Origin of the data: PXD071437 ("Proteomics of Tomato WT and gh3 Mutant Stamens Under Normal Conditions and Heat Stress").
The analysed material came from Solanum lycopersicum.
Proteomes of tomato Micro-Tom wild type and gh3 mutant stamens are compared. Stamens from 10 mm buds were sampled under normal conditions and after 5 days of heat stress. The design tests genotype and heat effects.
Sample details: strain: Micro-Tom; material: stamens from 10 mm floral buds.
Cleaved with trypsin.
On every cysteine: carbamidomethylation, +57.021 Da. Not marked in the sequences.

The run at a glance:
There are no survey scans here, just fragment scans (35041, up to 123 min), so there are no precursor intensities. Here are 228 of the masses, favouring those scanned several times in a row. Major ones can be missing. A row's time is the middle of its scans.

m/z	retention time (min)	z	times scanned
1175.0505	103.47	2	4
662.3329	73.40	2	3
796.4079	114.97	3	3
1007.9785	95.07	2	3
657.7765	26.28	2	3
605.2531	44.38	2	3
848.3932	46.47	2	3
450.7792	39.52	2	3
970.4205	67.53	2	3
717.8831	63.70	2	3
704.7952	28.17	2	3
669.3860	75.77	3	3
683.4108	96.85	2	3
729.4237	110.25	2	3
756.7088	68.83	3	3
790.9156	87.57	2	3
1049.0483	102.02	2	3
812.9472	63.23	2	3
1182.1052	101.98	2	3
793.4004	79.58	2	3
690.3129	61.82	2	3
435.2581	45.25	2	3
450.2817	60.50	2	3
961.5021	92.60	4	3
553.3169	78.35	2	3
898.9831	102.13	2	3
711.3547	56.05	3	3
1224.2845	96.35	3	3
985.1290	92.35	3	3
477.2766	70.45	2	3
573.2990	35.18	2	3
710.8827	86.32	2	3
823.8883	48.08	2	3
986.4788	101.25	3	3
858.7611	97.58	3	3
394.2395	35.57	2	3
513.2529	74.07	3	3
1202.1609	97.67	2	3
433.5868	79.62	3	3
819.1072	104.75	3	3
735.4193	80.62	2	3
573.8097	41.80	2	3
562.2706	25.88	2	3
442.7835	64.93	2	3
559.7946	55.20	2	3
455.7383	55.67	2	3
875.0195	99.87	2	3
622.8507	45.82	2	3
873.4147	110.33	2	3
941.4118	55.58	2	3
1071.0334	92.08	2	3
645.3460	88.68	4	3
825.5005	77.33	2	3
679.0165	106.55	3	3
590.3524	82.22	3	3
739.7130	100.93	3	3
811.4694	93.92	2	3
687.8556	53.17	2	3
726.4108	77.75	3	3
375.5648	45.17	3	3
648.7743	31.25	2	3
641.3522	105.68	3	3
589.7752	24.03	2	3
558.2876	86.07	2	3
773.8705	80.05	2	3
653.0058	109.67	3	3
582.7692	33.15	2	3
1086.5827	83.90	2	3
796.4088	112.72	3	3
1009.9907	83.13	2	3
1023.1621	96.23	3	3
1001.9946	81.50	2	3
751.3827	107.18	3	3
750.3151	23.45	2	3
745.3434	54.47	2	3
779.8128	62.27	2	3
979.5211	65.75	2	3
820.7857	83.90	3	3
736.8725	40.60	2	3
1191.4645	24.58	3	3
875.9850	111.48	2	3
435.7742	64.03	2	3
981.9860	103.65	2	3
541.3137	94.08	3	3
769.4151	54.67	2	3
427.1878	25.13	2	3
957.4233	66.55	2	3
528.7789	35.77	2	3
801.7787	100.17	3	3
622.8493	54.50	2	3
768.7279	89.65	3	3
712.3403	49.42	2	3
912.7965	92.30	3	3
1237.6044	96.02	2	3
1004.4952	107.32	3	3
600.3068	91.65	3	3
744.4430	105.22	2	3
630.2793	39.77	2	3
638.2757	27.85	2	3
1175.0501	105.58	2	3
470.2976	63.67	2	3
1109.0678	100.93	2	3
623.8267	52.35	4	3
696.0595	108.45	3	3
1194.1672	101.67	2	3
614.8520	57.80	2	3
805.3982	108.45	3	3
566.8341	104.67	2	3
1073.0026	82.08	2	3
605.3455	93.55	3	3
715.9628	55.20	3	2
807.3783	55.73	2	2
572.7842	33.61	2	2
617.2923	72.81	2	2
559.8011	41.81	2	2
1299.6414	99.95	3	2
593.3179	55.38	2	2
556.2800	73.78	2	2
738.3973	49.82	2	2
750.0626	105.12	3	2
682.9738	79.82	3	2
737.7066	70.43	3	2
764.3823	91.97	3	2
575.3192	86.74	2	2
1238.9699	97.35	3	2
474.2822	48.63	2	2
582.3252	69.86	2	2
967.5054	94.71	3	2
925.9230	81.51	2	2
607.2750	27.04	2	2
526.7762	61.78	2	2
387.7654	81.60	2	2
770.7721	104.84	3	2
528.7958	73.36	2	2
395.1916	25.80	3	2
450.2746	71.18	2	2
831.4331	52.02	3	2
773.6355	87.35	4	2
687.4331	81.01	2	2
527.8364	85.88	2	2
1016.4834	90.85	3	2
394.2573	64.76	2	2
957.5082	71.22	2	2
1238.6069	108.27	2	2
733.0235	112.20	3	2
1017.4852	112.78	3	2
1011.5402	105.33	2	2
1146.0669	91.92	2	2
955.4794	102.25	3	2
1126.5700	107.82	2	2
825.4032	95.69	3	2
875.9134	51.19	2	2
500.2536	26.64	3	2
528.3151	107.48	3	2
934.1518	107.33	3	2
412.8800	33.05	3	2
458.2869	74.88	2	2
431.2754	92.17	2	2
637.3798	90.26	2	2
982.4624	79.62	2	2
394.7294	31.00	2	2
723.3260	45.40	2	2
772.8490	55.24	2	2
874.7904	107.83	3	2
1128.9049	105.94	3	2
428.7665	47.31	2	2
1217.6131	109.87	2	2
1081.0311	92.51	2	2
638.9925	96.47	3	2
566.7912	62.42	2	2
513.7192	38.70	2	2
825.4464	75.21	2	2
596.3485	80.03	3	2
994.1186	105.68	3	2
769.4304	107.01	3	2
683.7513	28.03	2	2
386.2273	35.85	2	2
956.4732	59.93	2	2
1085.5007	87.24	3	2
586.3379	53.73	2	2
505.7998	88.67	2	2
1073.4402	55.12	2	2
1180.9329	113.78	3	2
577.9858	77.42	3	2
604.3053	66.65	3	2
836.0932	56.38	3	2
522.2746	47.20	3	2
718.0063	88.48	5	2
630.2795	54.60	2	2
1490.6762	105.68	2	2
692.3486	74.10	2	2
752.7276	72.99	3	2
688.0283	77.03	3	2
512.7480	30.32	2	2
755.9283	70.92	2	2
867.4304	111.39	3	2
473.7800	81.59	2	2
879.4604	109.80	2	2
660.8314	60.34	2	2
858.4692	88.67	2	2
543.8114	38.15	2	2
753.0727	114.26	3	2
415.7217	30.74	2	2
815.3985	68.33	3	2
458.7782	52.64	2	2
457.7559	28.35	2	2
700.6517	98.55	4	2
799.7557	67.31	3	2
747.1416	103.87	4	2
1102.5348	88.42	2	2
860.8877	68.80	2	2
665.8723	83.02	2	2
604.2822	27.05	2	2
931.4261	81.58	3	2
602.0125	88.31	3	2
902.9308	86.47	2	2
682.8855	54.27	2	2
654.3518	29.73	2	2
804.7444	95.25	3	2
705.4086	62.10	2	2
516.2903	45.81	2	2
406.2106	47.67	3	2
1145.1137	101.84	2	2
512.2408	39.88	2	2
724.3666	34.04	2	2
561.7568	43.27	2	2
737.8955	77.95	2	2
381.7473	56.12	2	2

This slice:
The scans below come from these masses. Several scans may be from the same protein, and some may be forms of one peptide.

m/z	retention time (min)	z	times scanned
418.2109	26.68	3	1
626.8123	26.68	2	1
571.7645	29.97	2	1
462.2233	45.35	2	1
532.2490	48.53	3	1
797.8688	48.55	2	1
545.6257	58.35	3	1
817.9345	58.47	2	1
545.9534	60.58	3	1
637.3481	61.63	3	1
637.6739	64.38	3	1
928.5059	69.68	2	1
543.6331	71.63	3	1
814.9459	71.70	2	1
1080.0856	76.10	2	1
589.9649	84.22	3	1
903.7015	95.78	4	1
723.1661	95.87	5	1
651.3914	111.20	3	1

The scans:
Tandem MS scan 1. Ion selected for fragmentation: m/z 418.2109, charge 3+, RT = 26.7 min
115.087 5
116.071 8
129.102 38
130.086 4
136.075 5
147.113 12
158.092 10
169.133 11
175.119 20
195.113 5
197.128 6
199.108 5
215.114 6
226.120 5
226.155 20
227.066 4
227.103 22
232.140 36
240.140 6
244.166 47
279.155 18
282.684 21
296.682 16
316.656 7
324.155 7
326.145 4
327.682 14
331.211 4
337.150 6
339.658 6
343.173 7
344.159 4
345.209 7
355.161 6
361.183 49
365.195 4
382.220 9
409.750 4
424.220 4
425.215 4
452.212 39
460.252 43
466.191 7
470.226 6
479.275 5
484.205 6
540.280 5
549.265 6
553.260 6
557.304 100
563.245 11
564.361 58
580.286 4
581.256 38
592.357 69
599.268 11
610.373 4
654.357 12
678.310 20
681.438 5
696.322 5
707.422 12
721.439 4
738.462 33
Assignments: 175.119 y1 | 232.140 y2 | 361.183 y3 | 460.252 y4 | 557.304 y5 | 279.155 y5++ | 654.357 y6 | 327.682 y6++ | 470.226 b4 | 599.268 b5 | 696.322 b6 | 158.092 y1-NH3 | 215.114 y2-NH3 | 343.173 y3-H2O | 344.159 y3-NH3 | 540.280 y5-NH3 | 227.066 b2-H2O | 355.161 b3-H2O | 452.212 b4-H2O | 227.103 b4-NH3++ | 581.256 b5-H2O | 678.310 b6-H2O | 339.658 b6-H2O++ | 169.133 int PV-CO | 195.113 int PP | 197.128 int PV | 226.155 int KP | 324.155 int PEP
Proposed peptides:
1. EDKPEPPVEGR, 0.99

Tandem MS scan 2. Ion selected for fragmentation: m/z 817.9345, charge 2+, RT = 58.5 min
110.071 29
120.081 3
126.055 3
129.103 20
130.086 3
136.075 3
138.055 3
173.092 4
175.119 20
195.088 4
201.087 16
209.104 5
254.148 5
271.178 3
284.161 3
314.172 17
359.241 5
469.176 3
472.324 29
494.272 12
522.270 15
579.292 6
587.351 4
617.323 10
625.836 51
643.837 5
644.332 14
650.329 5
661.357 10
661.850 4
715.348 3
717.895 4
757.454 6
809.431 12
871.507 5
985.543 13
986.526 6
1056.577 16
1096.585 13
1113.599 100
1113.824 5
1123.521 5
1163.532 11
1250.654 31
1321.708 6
Assignments: 175.119 y1 | 359.241 y3 | 472.324 y4 | 587.351 y5 | 757.454 y7 | 871.507 y8 | 985.543 y9 | 1056.577 y10 | 1113.599 y11 | 1250.654 y12 | 625.836 y12++ | 1321.708 y13 | 661.357 y13++ | 717.895 y14++ | 201.087 b2 | 314.172 b3 | 522.270 b5 | 579.292 b6 | 650.329 b7 | 1163.532 b12 | 271.178 y2-NH3 | 1096.585 y11-NH3 | 617.323 y12-NH3++ | 173.092 a2 | 494.272 a5 | 809.431 p-NH3++ | 195.088 int HG | 209.104 int AH | 110.071 imm H
Proposed peptides:
1. AELAHGANNGLDIALR, 0.99

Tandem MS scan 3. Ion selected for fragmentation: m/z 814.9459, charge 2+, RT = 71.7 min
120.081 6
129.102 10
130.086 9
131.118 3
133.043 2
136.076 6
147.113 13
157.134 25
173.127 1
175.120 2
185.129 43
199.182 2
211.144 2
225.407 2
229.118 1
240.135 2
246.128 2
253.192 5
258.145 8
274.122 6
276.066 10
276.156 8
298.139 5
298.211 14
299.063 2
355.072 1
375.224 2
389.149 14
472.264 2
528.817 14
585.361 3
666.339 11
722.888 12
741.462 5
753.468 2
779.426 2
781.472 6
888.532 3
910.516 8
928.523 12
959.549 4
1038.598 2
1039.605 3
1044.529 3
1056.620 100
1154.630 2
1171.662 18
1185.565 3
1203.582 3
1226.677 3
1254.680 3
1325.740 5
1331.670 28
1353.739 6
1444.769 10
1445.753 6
Assignments: 147.113 y1 | 276.156 y2 | 375.224 y3 | 585.361 y5 | 741.462 y6 | 888.532 y7 | 1056.620 y9 | 528.817 y9++ | 1171.662 y10 | 1331.670 y11 | 666.339 y11++ | 1444.769 y12 | 722.888 y12++ | 779.426 y13++ | 185.129 b2 | 298.211 b3 | 1044.529 b9 | 1254.680 b11 | 1353.739 b12 | 129.102 y1-H2O | 130.086 y1-NH3 | 258.145 y2-H2O | 1038.598 y9-H2O | 1039.605 y9-NH3 | 1154.630 y10-NH3 | 157.134 a2 | 1226.677 a11 | 1325.740 a12 | 211.144 int PL | 229.118 int VE | 246.128 int LC-CO | 274.122 int LC | 276.066 int CD | 389.149 int LCD | 472.264 int PAFR | 120.081 imm F | 133.043 imm C(cam)
Proposed peptides:
1. ALLCDPAFRPLVEK, 0.99

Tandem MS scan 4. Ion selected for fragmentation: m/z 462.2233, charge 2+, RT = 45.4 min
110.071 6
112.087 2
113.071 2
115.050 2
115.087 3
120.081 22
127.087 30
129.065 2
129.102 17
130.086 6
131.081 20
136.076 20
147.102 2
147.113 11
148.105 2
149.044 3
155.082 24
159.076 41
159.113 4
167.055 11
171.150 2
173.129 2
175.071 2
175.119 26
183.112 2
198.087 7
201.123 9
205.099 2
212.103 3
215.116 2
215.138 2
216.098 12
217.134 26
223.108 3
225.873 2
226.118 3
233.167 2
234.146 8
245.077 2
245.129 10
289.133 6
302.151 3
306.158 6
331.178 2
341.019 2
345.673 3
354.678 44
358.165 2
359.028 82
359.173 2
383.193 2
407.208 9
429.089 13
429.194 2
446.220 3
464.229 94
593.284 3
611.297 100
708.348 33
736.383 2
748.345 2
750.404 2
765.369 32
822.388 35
Assignments: 175.119 y1 | 306.158 y2 | 407.208 y3 | 464.229 y4 | 611.297 y5 | 708.348 y6 | 354.678 y6++ | 765.369 y7 | 383.193 y7++ | 822.388 y8 | 159.076 b2 | 216.098 b3 | 289.133 y2-NH3 | 446.220 y4-H2O | 593.284 y5-H2O | 345.673 y6-H2O++ | 748.345 y7-NH3 | 198.087 b3-H2O | 131.081 a2 | 115.050 int GG | 127.087 int GP-CO | 155.082 int GP | 205.099 int FG | 212.103 int GGP | 217.134 int PF-CO | 245.129 int PF | 302.151 int GPF | 359.173 int GGPF | 112.087 imm R-NH3 | 120.081 imm F
Proposed peptides:
1. TGGPFGTMR, 0.99

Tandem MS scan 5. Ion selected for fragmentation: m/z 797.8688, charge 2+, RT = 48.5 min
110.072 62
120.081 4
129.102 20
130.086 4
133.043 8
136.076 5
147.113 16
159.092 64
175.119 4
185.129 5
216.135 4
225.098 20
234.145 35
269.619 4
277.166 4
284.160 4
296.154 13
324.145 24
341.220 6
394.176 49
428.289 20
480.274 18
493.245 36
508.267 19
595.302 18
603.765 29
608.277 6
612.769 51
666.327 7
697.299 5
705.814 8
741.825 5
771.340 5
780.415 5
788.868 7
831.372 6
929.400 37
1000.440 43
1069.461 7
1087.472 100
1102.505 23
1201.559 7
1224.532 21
Assignments: 147.113 y1 | 234.145 y2 | 394.176 y3 | 493.245 y4 | 608.277 y5 | 771.340 y6 | 929.400 y8 | 1000.440 y9 | 1087.472 y10 | 1224.532 y11 | 612.769 y11++ | 705.814 y12++ | 185.129 b2 | 508.267 b4 | 595.302 b5 | 666.327 b6 | 1102.505 b10 | 1201.559 b11 | 129.102 y1-H2O | 130.086 y1-NH3 | 216.135 y2-H2O | 1069.461 y10-H2O | 603.765 y11-H2O++ | 697.299 y12-NH3++ | 480.274 a4 | 788.868 p-H2O++ | 225.098 int HS | 324.145 int WH | 110.072 imm H | 133.043 imm C(cam) | 136.076 imm Y | 159.092 imm W
Proposed peptides:
1. LAWHSAGTYDVCSK, 0.99

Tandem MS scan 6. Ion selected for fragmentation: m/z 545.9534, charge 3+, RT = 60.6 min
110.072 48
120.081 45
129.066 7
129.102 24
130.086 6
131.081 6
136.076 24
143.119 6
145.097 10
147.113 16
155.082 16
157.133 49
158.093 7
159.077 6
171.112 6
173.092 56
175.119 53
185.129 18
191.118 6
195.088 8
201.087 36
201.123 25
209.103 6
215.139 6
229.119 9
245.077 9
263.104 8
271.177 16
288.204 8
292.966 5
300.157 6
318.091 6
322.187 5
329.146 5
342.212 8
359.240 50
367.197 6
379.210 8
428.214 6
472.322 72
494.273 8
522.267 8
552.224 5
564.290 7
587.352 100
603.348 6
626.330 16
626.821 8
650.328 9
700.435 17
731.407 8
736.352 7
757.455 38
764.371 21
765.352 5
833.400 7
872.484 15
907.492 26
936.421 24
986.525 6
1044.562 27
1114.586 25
Against scan 2, the neutral mass is about 0.98 Da heavier. Shared peaks include that scan's b2, b5, b7, y1, y3, y4, y5 and y7. Shifted by that mass, divided by the ion's charge: scan 2's y8 to 872.484, y9 to 986.525, y11 to 1114.586, y12++ to 626.330.
Assignments: 175.119 y1 | 288.204 y2 | 359.240 y3 | 472.322 y4 | 587.352 y5 | 700.435 y6 | 757.455 y7 | 872.484 y8 | 986.525 y9 | 1114.586 y11 | 626.330 y12++ | 201.087 b2 | 522.267 b5 | 650.328 b7 | 764.371 b8 | 936.421 b10 | 158.093 y1-NH3 | 271.177 y2-NH3 | 342.212 y3-NH3 | 367.197 b4-H2O | 173.092 a2 | 494.273 a5 | 129.066 int GA | 143.119 int GL-CO | 157.133 int LA-CO | 171.112 int GL | 185.129 int LA | 195.088 int HG | 201.123 int LD-CO | 209.103 int AH | 229.119 int LD | 300.157 int DIA | 322.187 int LAH | 379.210 int LAHG | 110.072 imm H
Proposed peptides:
1. AELAHGANN(+0.98)GLDIALR, 0.99

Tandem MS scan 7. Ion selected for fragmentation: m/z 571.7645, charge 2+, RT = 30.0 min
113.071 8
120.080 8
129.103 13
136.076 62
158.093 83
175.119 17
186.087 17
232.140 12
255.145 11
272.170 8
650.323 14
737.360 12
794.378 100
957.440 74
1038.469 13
Assignments: 175.119 y1 | 272.170 y2 | 650.323 y5 | 737.360 y6 | 794.378 y7 | 957.440 y8 | 186.087 b2 | 255.145 y2-NH3 | 158.093 a2 | 136.076 imm Y
Proposed peptides:
1. NAYGSNTYPR, 0.99

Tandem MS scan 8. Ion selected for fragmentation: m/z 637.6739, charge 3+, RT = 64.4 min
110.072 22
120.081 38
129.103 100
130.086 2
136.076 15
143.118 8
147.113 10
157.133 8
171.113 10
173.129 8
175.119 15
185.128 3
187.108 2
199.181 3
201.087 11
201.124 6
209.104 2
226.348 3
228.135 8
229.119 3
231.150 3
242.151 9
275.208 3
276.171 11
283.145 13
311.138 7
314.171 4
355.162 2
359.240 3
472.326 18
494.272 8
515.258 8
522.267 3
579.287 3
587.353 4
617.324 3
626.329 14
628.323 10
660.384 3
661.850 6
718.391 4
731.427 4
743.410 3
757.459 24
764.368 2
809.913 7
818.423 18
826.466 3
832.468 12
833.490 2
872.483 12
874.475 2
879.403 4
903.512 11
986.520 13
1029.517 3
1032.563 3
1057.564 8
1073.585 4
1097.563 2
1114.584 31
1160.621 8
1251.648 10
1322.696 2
Against scan 6, the neutral mass is about 275.16 Da heavier. The peaks in common include that scan's y3, y4, y5, y7, y8, y9, y11 and y12++.
Assignments: 175.119 y1 | 359.240 y3 | 472.326 y4 | 587.353 y5 | 757.459 y7 | 872.483 y8 | 986.520 y9 | 1057.564 y10 | 1114.584 y11 | 1251.648 y12 | 626.329 y12++ | 1322.696 y13 | 661.850 y13++ | 718.391 y14++ | 818.423 y16++ | 276.171 b2 | 660.384 b6 | 1097.563 y11-NH3 | 617.324 y12-H2O++ | 809.913 y16-NH3++ | 143.118 int GL-CO | 157.133 int LA-CO | 171.113 int GL | 185.128 int LA | 201.087 int AE | 201.124 int LD-CO | 209.104 int AH | 229.119 int LD | 314.171 int AEL | 110.072 imm H | 120.081 imm F
Proposed peptides:
1. FKAELAHGANN(+0.98)GLDIALR, 0.98

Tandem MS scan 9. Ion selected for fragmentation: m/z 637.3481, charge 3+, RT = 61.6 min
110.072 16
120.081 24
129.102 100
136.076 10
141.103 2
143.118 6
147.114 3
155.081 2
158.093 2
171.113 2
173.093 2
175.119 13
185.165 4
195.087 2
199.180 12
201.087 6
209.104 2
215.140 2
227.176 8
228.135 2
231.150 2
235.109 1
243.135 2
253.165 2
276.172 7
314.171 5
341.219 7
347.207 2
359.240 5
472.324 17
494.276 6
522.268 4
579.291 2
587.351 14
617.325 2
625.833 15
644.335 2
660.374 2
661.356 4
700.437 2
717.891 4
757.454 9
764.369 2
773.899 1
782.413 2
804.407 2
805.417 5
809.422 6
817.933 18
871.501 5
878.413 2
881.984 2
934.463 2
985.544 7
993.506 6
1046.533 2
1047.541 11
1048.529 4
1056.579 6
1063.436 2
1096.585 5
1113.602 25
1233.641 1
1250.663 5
Relative to scan 8, the neutral mass is about 0.98 Da lighter. Recurring here: scan 8's b2, b6, y1, y3, y4, y5 and y7. Shifted by that mass: that scan's y8 to 871.501, y9 to 985.544, y10 to 1056.579, y11 to 1113.602, y12 to 1250.663.
Assignments: 175.119 y1 | 359.240 y3 | 472.324 y4 | 587.351 y5 | 700.437 y6 | 757.454 y7 | 871.501 y8 | 985.544 y9 | 1056.579 y10 | 1113.602 y11 | 1250.663 y12 | 625.833 y12++ | 661.356 y13++ | 717.891 y14++ | 782.413 y15++ | 817.933 y16++ | 881.984 y17++ | 276.172 b2 | 347.207 b3 | 660.374 b6 | 158.093 y1-NH3 | 1096.585 y11-NH3 | 1233.641 y12-NH3 | 617.325 y12-NH3++ | 773.899 y15-NH3++ | 809.422 y16-NH3++ | 143.118 int GL-CO | 171.113 int GL | 173.093 int AE-CO | 195.087 int HG | 201.087 int AE | 209.104 int AH | 215.140 int EL-CO | 243.135 int EL | 314.171 int AEL | 110.072 imm H | 120.081 imm F
Proposed peptides:
1. FKAELAHGANNGLDIALR, 0.99

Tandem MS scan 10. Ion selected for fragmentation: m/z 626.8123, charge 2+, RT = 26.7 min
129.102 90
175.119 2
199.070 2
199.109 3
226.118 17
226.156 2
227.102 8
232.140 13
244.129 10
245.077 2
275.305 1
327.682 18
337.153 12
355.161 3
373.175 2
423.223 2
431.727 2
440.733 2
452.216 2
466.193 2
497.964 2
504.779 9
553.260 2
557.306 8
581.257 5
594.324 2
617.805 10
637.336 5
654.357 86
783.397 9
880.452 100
The same neutral mass as scan 1, in a different charge state and at about the same time. Shared peaks include that scan's y1, y2, y5, y6 and y6++.
Assignments: 175.119 y1 | 232.140 y2 | 557.306 y5 | 654.357 y6 | 327.682 y6++ | 783.397 y7 | 880.452 y8 | 440.733 y8++ | 504.779 y9++ | 245.077 b2 | 373.175 b3 | 637.336 y6-NH3 | 431.727 y8-H2O++ | 355.161 b3-H2O | 452.216 b4-H2O | 581.257 b5-H2O | 617.805 p-H2O++ | 199.109 int PE-CO | 226.156 int KP | 227.102 int PE | 244.129 int DK | 423.223 int EPPV
Proposed peptides:
1. EDKPEPPVEGR, 0.99

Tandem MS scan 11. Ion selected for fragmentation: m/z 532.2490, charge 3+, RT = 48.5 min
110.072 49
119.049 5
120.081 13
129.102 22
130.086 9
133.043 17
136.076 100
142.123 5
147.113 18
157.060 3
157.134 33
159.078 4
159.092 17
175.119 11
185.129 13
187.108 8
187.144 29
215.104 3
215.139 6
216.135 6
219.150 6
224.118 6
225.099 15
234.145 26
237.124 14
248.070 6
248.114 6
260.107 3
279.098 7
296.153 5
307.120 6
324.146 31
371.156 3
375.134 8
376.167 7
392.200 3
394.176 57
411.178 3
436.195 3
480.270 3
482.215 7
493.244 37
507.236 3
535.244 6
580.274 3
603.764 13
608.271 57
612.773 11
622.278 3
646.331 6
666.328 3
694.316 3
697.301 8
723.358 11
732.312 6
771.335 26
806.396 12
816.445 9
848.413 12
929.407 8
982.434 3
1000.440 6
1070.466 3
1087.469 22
The same neutral mass as scan 5, in a different charge state and at about the same time. Shared peaks include that scan's y3, y4, y5, y6, y8, y9, y10 and y11++.
Assignments: 147.113 y1 | 234.145 y2 | 394.176 y3 | 493.244 y4 | 608.271 y5 | 771.335 y6 | 929.407 y8 | 1000.440 y9 | 1087.469 y10 | 612.773 y11++ | 185.129 b2 | 723.358 b7 | 129.102 y1-H2O | 130.086 y1-NH3 | 216.135 y2-H2O | 376.167 y3-H2O | 982.434 y9-H2O | 603.764 y11-H2O++ | 697.301 y12-NH3++ | 806.396 b8-H2O | 157.134 a2 | 159.078 int SA | 187.108 int DV-CO | 215.104 int DV | 225.099 int HS | 248.070 int CS | 260.107 int VC | 279.098 int YD | 296.153 int WH-CO | 324.146 int WH | 375.134 int DVC | 411.178 int WHS | 482.215 int AWHS | 110.072 imm H | 133.043 imm C(cam) | 136.076 imm Y | 159.092 imm W
Proposed peptides:
1. LAWHSAGTYDVCSK, 0.99

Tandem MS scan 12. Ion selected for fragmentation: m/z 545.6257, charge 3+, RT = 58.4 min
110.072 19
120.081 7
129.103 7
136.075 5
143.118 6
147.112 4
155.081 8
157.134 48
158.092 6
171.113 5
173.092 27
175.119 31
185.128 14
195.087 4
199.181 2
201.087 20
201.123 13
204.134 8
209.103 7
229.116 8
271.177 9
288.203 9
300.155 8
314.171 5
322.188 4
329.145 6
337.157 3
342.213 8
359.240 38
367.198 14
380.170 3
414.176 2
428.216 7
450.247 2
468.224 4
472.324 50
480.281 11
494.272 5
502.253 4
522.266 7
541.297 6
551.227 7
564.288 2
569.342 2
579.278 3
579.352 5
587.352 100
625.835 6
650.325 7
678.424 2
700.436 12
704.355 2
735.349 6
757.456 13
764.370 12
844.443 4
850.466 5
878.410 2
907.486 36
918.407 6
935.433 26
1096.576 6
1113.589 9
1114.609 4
The same neutral mass as scan 2, at another charge and at about the same time. Shared peaks include that scan's b5, b7, y1, y3, y4, y5, y7 and y12++.
Assignments: 175.119 y1 | 288.203 y2 | 359.240 y3 | 472.324 y4 | 587.352 y5 | 700.436 y6 | 757.456 y7 | 625.835 y12++ | 201.087 b2 | 314.171 b3 | 522.266 b5 | 650.325 b7 | 764.370 b8 | 878.410 b9 | 935.433 b10 | 468.224 b10++ | 158.092 y1-NH3 | 271.177 y2-NH3 | 342.213 y3-NH3 | 569.342 y5-H2O | 1096.576 y11-NH3 | 367.198 b4-H2O | 918.407 b10-NH3 | 173.092 a2 | 494.272 a5 | 143.118 int GL-CO | 171.113 int GL | 195.087 int HG | 201.123 int LD-CO | 209.103 int AH | 229.116 int LD | 300.155 int DIA | 322.188 int LAH | 380.170 int HGAN | 110.072 imm H
Proposed peptides:
1. AELAHGANNGLDIALR, 0.99
Another precursor seems to contribute: ALGGDVVLYGK, 2+, precursor 546.31. Ions: 147.112 y1 | 185.128 b2 | 204.134 y2 | 480.281 y4 | 579.352 y5 | 850.466 y8 | 907.486 y9

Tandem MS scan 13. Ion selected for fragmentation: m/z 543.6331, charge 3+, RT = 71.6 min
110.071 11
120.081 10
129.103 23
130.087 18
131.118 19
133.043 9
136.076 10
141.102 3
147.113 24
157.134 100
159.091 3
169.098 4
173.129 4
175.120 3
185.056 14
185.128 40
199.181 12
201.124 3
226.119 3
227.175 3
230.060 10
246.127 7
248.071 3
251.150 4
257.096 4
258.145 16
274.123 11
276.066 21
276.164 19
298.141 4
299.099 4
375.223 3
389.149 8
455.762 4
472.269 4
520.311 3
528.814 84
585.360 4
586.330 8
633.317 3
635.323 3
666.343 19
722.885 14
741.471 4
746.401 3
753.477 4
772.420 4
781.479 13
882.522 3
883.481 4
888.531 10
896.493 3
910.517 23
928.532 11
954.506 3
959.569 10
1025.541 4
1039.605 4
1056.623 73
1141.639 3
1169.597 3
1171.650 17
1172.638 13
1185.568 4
The same neutral mass as scan 3, in a different charge state and at about the same time. The peaks in common include scan 3's y3, y5, y7, y9, y9++, y10, y11++ and y12++.
Assignments: 147.113 y1 | 375.223 y3 | 585.360 y5 | 888.531 y7 | 959.569 y8 | 1056.623 y9 | 528.814 y9++ | 1171.650 y10 | 586.330 y10++ | 666.343 y11++ | 722.885 y12++ | 185.128 b2 | 129.103 y1-H2O | 130.087 y1-NH3 | 258.145 y2-H2O | 157.134 a2 | 141.102 int PA-CO | 169.098 int PA | 199.181 int LL-CO | 227.175 int LL | 246.127 int LC-CO | 248.071 int CD-CO | 274.123 int LC | 276.066 int CD | 389.149 int LCD | 472.269 int PAFR | 120.081 imm F | 133.043 imm C(cam)
Proposed peptides:
1. ALLCDPAFRPLVEK, 0.99

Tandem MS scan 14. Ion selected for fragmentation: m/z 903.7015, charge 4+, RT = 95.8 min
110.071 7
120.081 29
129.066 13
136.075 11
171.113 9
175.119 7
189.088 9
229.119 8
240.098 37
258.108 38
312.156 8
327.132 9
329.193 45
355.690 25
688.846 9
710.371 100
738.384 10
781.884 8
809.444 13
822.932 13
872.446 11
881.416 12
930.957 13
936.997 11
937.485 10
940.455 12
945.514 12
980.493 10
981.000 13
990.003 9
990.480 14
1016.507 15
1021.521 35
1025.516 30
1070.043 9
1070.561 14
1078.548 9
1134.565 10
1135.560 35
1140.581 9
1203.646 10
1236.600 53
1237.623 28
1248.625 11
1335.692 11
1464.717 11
Assignments: 175.119 y1 | 329.193 y3 | 710.371 y6 | 355.690 y6++ | 809.444 y7 | 1021.521 y9 | 1078.548 y10 | 1135.560 y11 | 1236.600 y12 | 1335.692 y13 | 1464.717 y14 | 945.514 y19++ | 981.000 y20++ | 258.108 b2 | 940.455 b8 | 936.997 y19-NH3++ | 240.098 b2-H2O | 881.416 b16-H2O++ | 930.957 b17-H2O++ | 980.493 b18-H2O++ | 1016.507 b19-NH3++ | 129.066 int AG | 171.113 int VA | 229.119 int VE | 312.156 int PDV | 327.132 int GGPD | 110.071 imm H | 120.081 imm F
Proposed peptides:
1. EQFPTLSHADFHQLAGVVAVEVTGGPDVPFHPGR, 0.90

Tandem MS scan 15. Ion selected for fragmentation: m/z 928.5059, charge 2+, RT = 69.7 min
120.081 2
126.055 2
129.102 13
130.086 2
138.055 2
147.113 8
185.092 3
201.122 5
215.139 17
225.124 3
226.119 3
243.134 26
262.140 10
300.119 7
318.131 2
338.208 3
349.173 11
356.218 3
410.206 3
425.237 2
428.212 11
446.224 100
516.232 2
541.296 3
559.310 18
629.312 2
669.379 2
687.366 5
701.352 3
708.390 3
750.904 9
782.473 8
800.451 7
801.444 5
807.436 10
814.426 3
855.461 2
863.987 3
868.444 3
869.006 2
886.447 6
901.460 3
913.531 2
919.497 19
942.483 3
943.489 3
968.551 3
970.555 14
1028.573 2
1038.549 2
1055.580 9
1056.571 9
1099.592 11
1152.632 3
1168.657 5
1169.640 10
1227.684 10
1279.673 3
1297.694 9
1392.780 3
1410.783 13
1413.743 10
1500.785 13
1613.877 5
Assignments: 147.113 y1 | 262.140 y2 | 349.173 y3 | 446.224 y4 | 559.310 y5 | 687.366 y6 | 800.451 y7 | 913.531 y8 | 970.555 y9 | 1099.592 y10 | 1227.684 y11 | 1413.743 y13 | 1500.785 y14 | 750.904 y14++ | 1613.877 y15 | 807.436 y15++ | 863.987 y16++ | 243.134 b2 | 356.218 b3 | 629.312 b6 | 886.447 b8 | 943.489 b9 | 1056.571 b10 | 1169.640 b11 | 1297.694 b12 | 1410.783 b13 | 855.461 b16++ | 129.102 y1-H2O | 130.086 y1-NH3 | 428.212 y4-H2O | 541.296 y5-H2O | 225.124 b2-H2O | 338.208 b3-H2O | 425.237 b4-H2O | 868.444 b8-H2O | 1038.549 b10-H2O | 1152.632 b11-NH3 | 1279.673 b12-H2O | 1392.780 b13-H2O | 215.139 a2 | 919.497 p-H2O++ | 185.092 int PS | 201.122 int LS | 300.119 int PSD
Proposed peptides:
1. ELLSGEKEGLLQLPSDK, 0.99

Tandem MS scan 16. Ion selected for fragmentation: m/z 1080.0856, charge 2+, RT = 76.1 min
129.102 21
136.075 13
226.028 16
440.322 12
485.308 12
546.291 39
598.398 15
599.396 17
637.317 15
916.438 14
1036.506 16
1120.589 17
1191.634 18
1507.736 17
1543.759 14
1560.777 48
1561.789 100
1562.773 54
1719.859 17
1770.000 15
Assignments: none
Proposed peptides: no confident match

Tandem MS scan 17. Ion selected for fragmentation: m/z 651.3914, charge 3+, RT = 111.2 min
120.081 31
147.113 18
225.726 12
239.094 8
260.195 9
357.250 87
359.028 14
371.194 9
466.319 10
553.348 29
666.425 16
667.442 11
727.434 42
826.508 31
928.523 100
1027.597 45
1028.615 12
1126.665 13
Assignments: 147.113 y1 | 260.195 y2 | 357.250 y3 | 727.434 y7 | 826.508 y8 | 466.319 b4 | 553.348 b5 | 666.425 b6 | 928.523 b8 | 1027.597 b9 | 1126.665 b10 | 371.194 int VVGD | 120.081 imm F
Proposed peptides:
1. RIPVSIFDVVVGDVVPLK, 0.99

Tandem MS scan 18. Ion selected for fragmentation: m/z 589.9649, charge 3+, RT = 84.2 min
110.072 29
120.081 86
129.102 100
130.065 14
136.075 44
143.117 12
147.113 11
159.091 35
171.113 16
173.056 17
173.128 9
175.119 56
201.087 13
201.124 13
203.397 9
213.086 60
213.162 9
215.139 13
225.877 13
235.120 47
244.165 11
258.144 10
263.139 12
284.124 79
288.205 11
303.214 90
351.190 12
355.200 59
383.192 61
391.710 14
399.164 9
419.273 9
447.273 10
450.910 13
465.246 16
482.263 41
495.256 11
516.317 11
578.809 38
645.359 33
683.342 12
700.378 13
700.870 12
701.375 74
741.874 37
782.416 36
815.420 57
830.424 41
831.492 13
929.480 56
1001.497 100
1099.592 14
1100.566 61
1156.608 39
Assignments: 175.119 y1 | 303.214 y2 | 701.375 y5 | 351.190 y5++ | 815.420 y6 | 1001.497 y7 | 1100.566 y8 | 741.874 y12++ | 173.056 b2 | 383.192 b4 | 258.144 a3 | 355.200 a4 | 284.124 int PDA | 399.164 int PWD | 482.263 int PDAVV | 159.091 imm W
Proposed peptides:
1. DGLPDAVVWNPWDKR, 0.99

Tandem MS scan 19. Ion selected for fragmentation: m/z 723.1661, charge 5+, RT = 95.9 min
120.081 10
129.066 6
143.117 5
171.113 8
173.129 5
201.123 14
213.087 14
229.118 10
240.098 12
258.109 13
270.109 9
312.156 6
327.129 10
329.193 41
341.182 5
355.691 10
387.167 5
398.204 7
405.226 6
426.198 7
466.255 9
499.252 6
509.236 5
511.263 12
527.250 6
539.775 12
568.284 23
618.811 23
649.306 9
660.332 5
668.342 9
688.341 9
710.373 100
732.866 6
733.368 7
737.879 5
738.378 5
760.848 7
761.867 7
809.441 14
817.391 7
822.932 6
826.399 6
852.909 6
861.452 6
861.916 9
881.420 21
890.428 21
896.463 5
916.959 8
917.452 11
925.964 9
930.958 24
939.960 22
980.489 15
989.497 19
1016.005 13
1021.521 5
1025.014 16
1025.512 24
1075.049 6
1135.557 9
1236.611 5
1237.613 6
Same neutral mass as scan 14, at another charge and at about the same time. Recurring here: that scan's b2, y3, y6, y6++, y7, y9, y11 and y12.
Assignments: 329.193 y3 | 466.255 y4 | 710.373 y6 | 355.691 y6++ | 809.441 y7 | 405.226 y7++ | 1021.521 y9 | 511.263 y9++ | 341.182 y9+++ | 539.775 y10++ | 1135.557 y11 | 568.284 y11++ | 1236.611 y12 | 618.811 y12++ | 668.342 y13++ | 732.866 y14++ | 258.109 b2 | 826.399 b14++ | 861.916 b15++ | 890.428 b16++ | 939.960 b17++ | 989.497 b18++ | 1025.014 b19++ | 240.098 b2-H2O | 387.167 b3-H2O | 760.848 b13-H2O++ | 817.391 b14-H2O++ | 852.909 b15-H2O++ | 881.420 b16-H2O++ | 930.958 b17-H2O++ | 980.489 b18-H2O++ | 1016.005 b19-H2O++ | 129.066 int AG | 143.117 int VA-CO | 171.113 int VA | 173.129 int LS-CO | 201.123 int LS | 213.087 int PD | 229.118 int VE | 270.109 int GPD | 312.156 int PDV | 327.129 int GGPD | 120.081 imm F | 733.368 y14++ M+1 | 1025.512 b19++ M+1 | 1237.613 y12 M+1
Proposed peptides:
1. EQFPTLSHADFHQLAGVVAVEVTGGPDVPFHPGR, 0.99

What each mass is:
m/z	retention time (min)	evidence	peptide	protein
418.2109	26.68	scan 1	EDKPEPPVEGR	APX1
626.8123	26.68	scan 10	EDKPEPPVEGR	APX1
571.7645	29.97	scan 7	NAYGSNTYPR	ACA10
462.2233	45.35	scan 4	TGGPFGTMR	APX1
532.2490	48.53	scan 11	LAWHSAGTYDVCSK	APX1
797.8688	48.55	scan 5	LAWHSAGTYDVCSK	APX1
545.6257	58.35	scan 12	AELAHGANNGLDIALR	APX1
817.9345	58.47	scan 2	AELAHGANNGLDIALR	APX1
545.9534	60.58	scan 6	AELAHGANN(+0.98)GLDIALR	APX1
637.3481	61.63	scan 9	FKAELAHGANNGLDIALR	APX1
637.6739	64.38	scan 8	FKAELAHGANN(+0.98)GLDIALR	APX1
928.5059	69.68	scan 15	ELLSGEKEGLLQLPSDK	APX1
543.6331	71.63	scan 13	ALLCDPAFRPLVEK	APX1
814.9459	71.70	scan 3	ALLCDPAFRPLVEK	APX1
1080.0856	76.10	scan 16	unassigned	-
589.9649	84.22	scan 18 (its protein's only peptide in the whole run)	DGLPDAVVWNPWDKR	glucose-6-phosphate 1-epimerase (A0A3Q7H8W4) (rests on one peptide)
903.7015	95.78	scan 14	EQFPTLSHADFHQLAGVVAVEVTGGPDVPFHPGR	APX1
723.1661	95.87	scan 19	EQFPTLSHADFHQLAGVVAVEVTGGPDVPFHPGR	APX1
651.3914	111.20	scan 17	RIPVSIFDVVVGDVVPLK	ACA10

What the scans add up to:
- Scans 1, 2, 3, 4, 5, 6, 8, 9, 10, 11, 12, 13, 14, 15 and 19: 8 peptides of Cytosolic ascorbate peroxidase 1 (APX1, Q3I5C4). These scans cover residues 39-79, 86-130 and 193-223 of its 250 residues.
- Scans 7 and 17: 2 peptides of Calcium-transporting ATPase (ACA10, A0A3Q7H7X4). These scans cover residues 175-184 and 275-292 of its 1081 residues.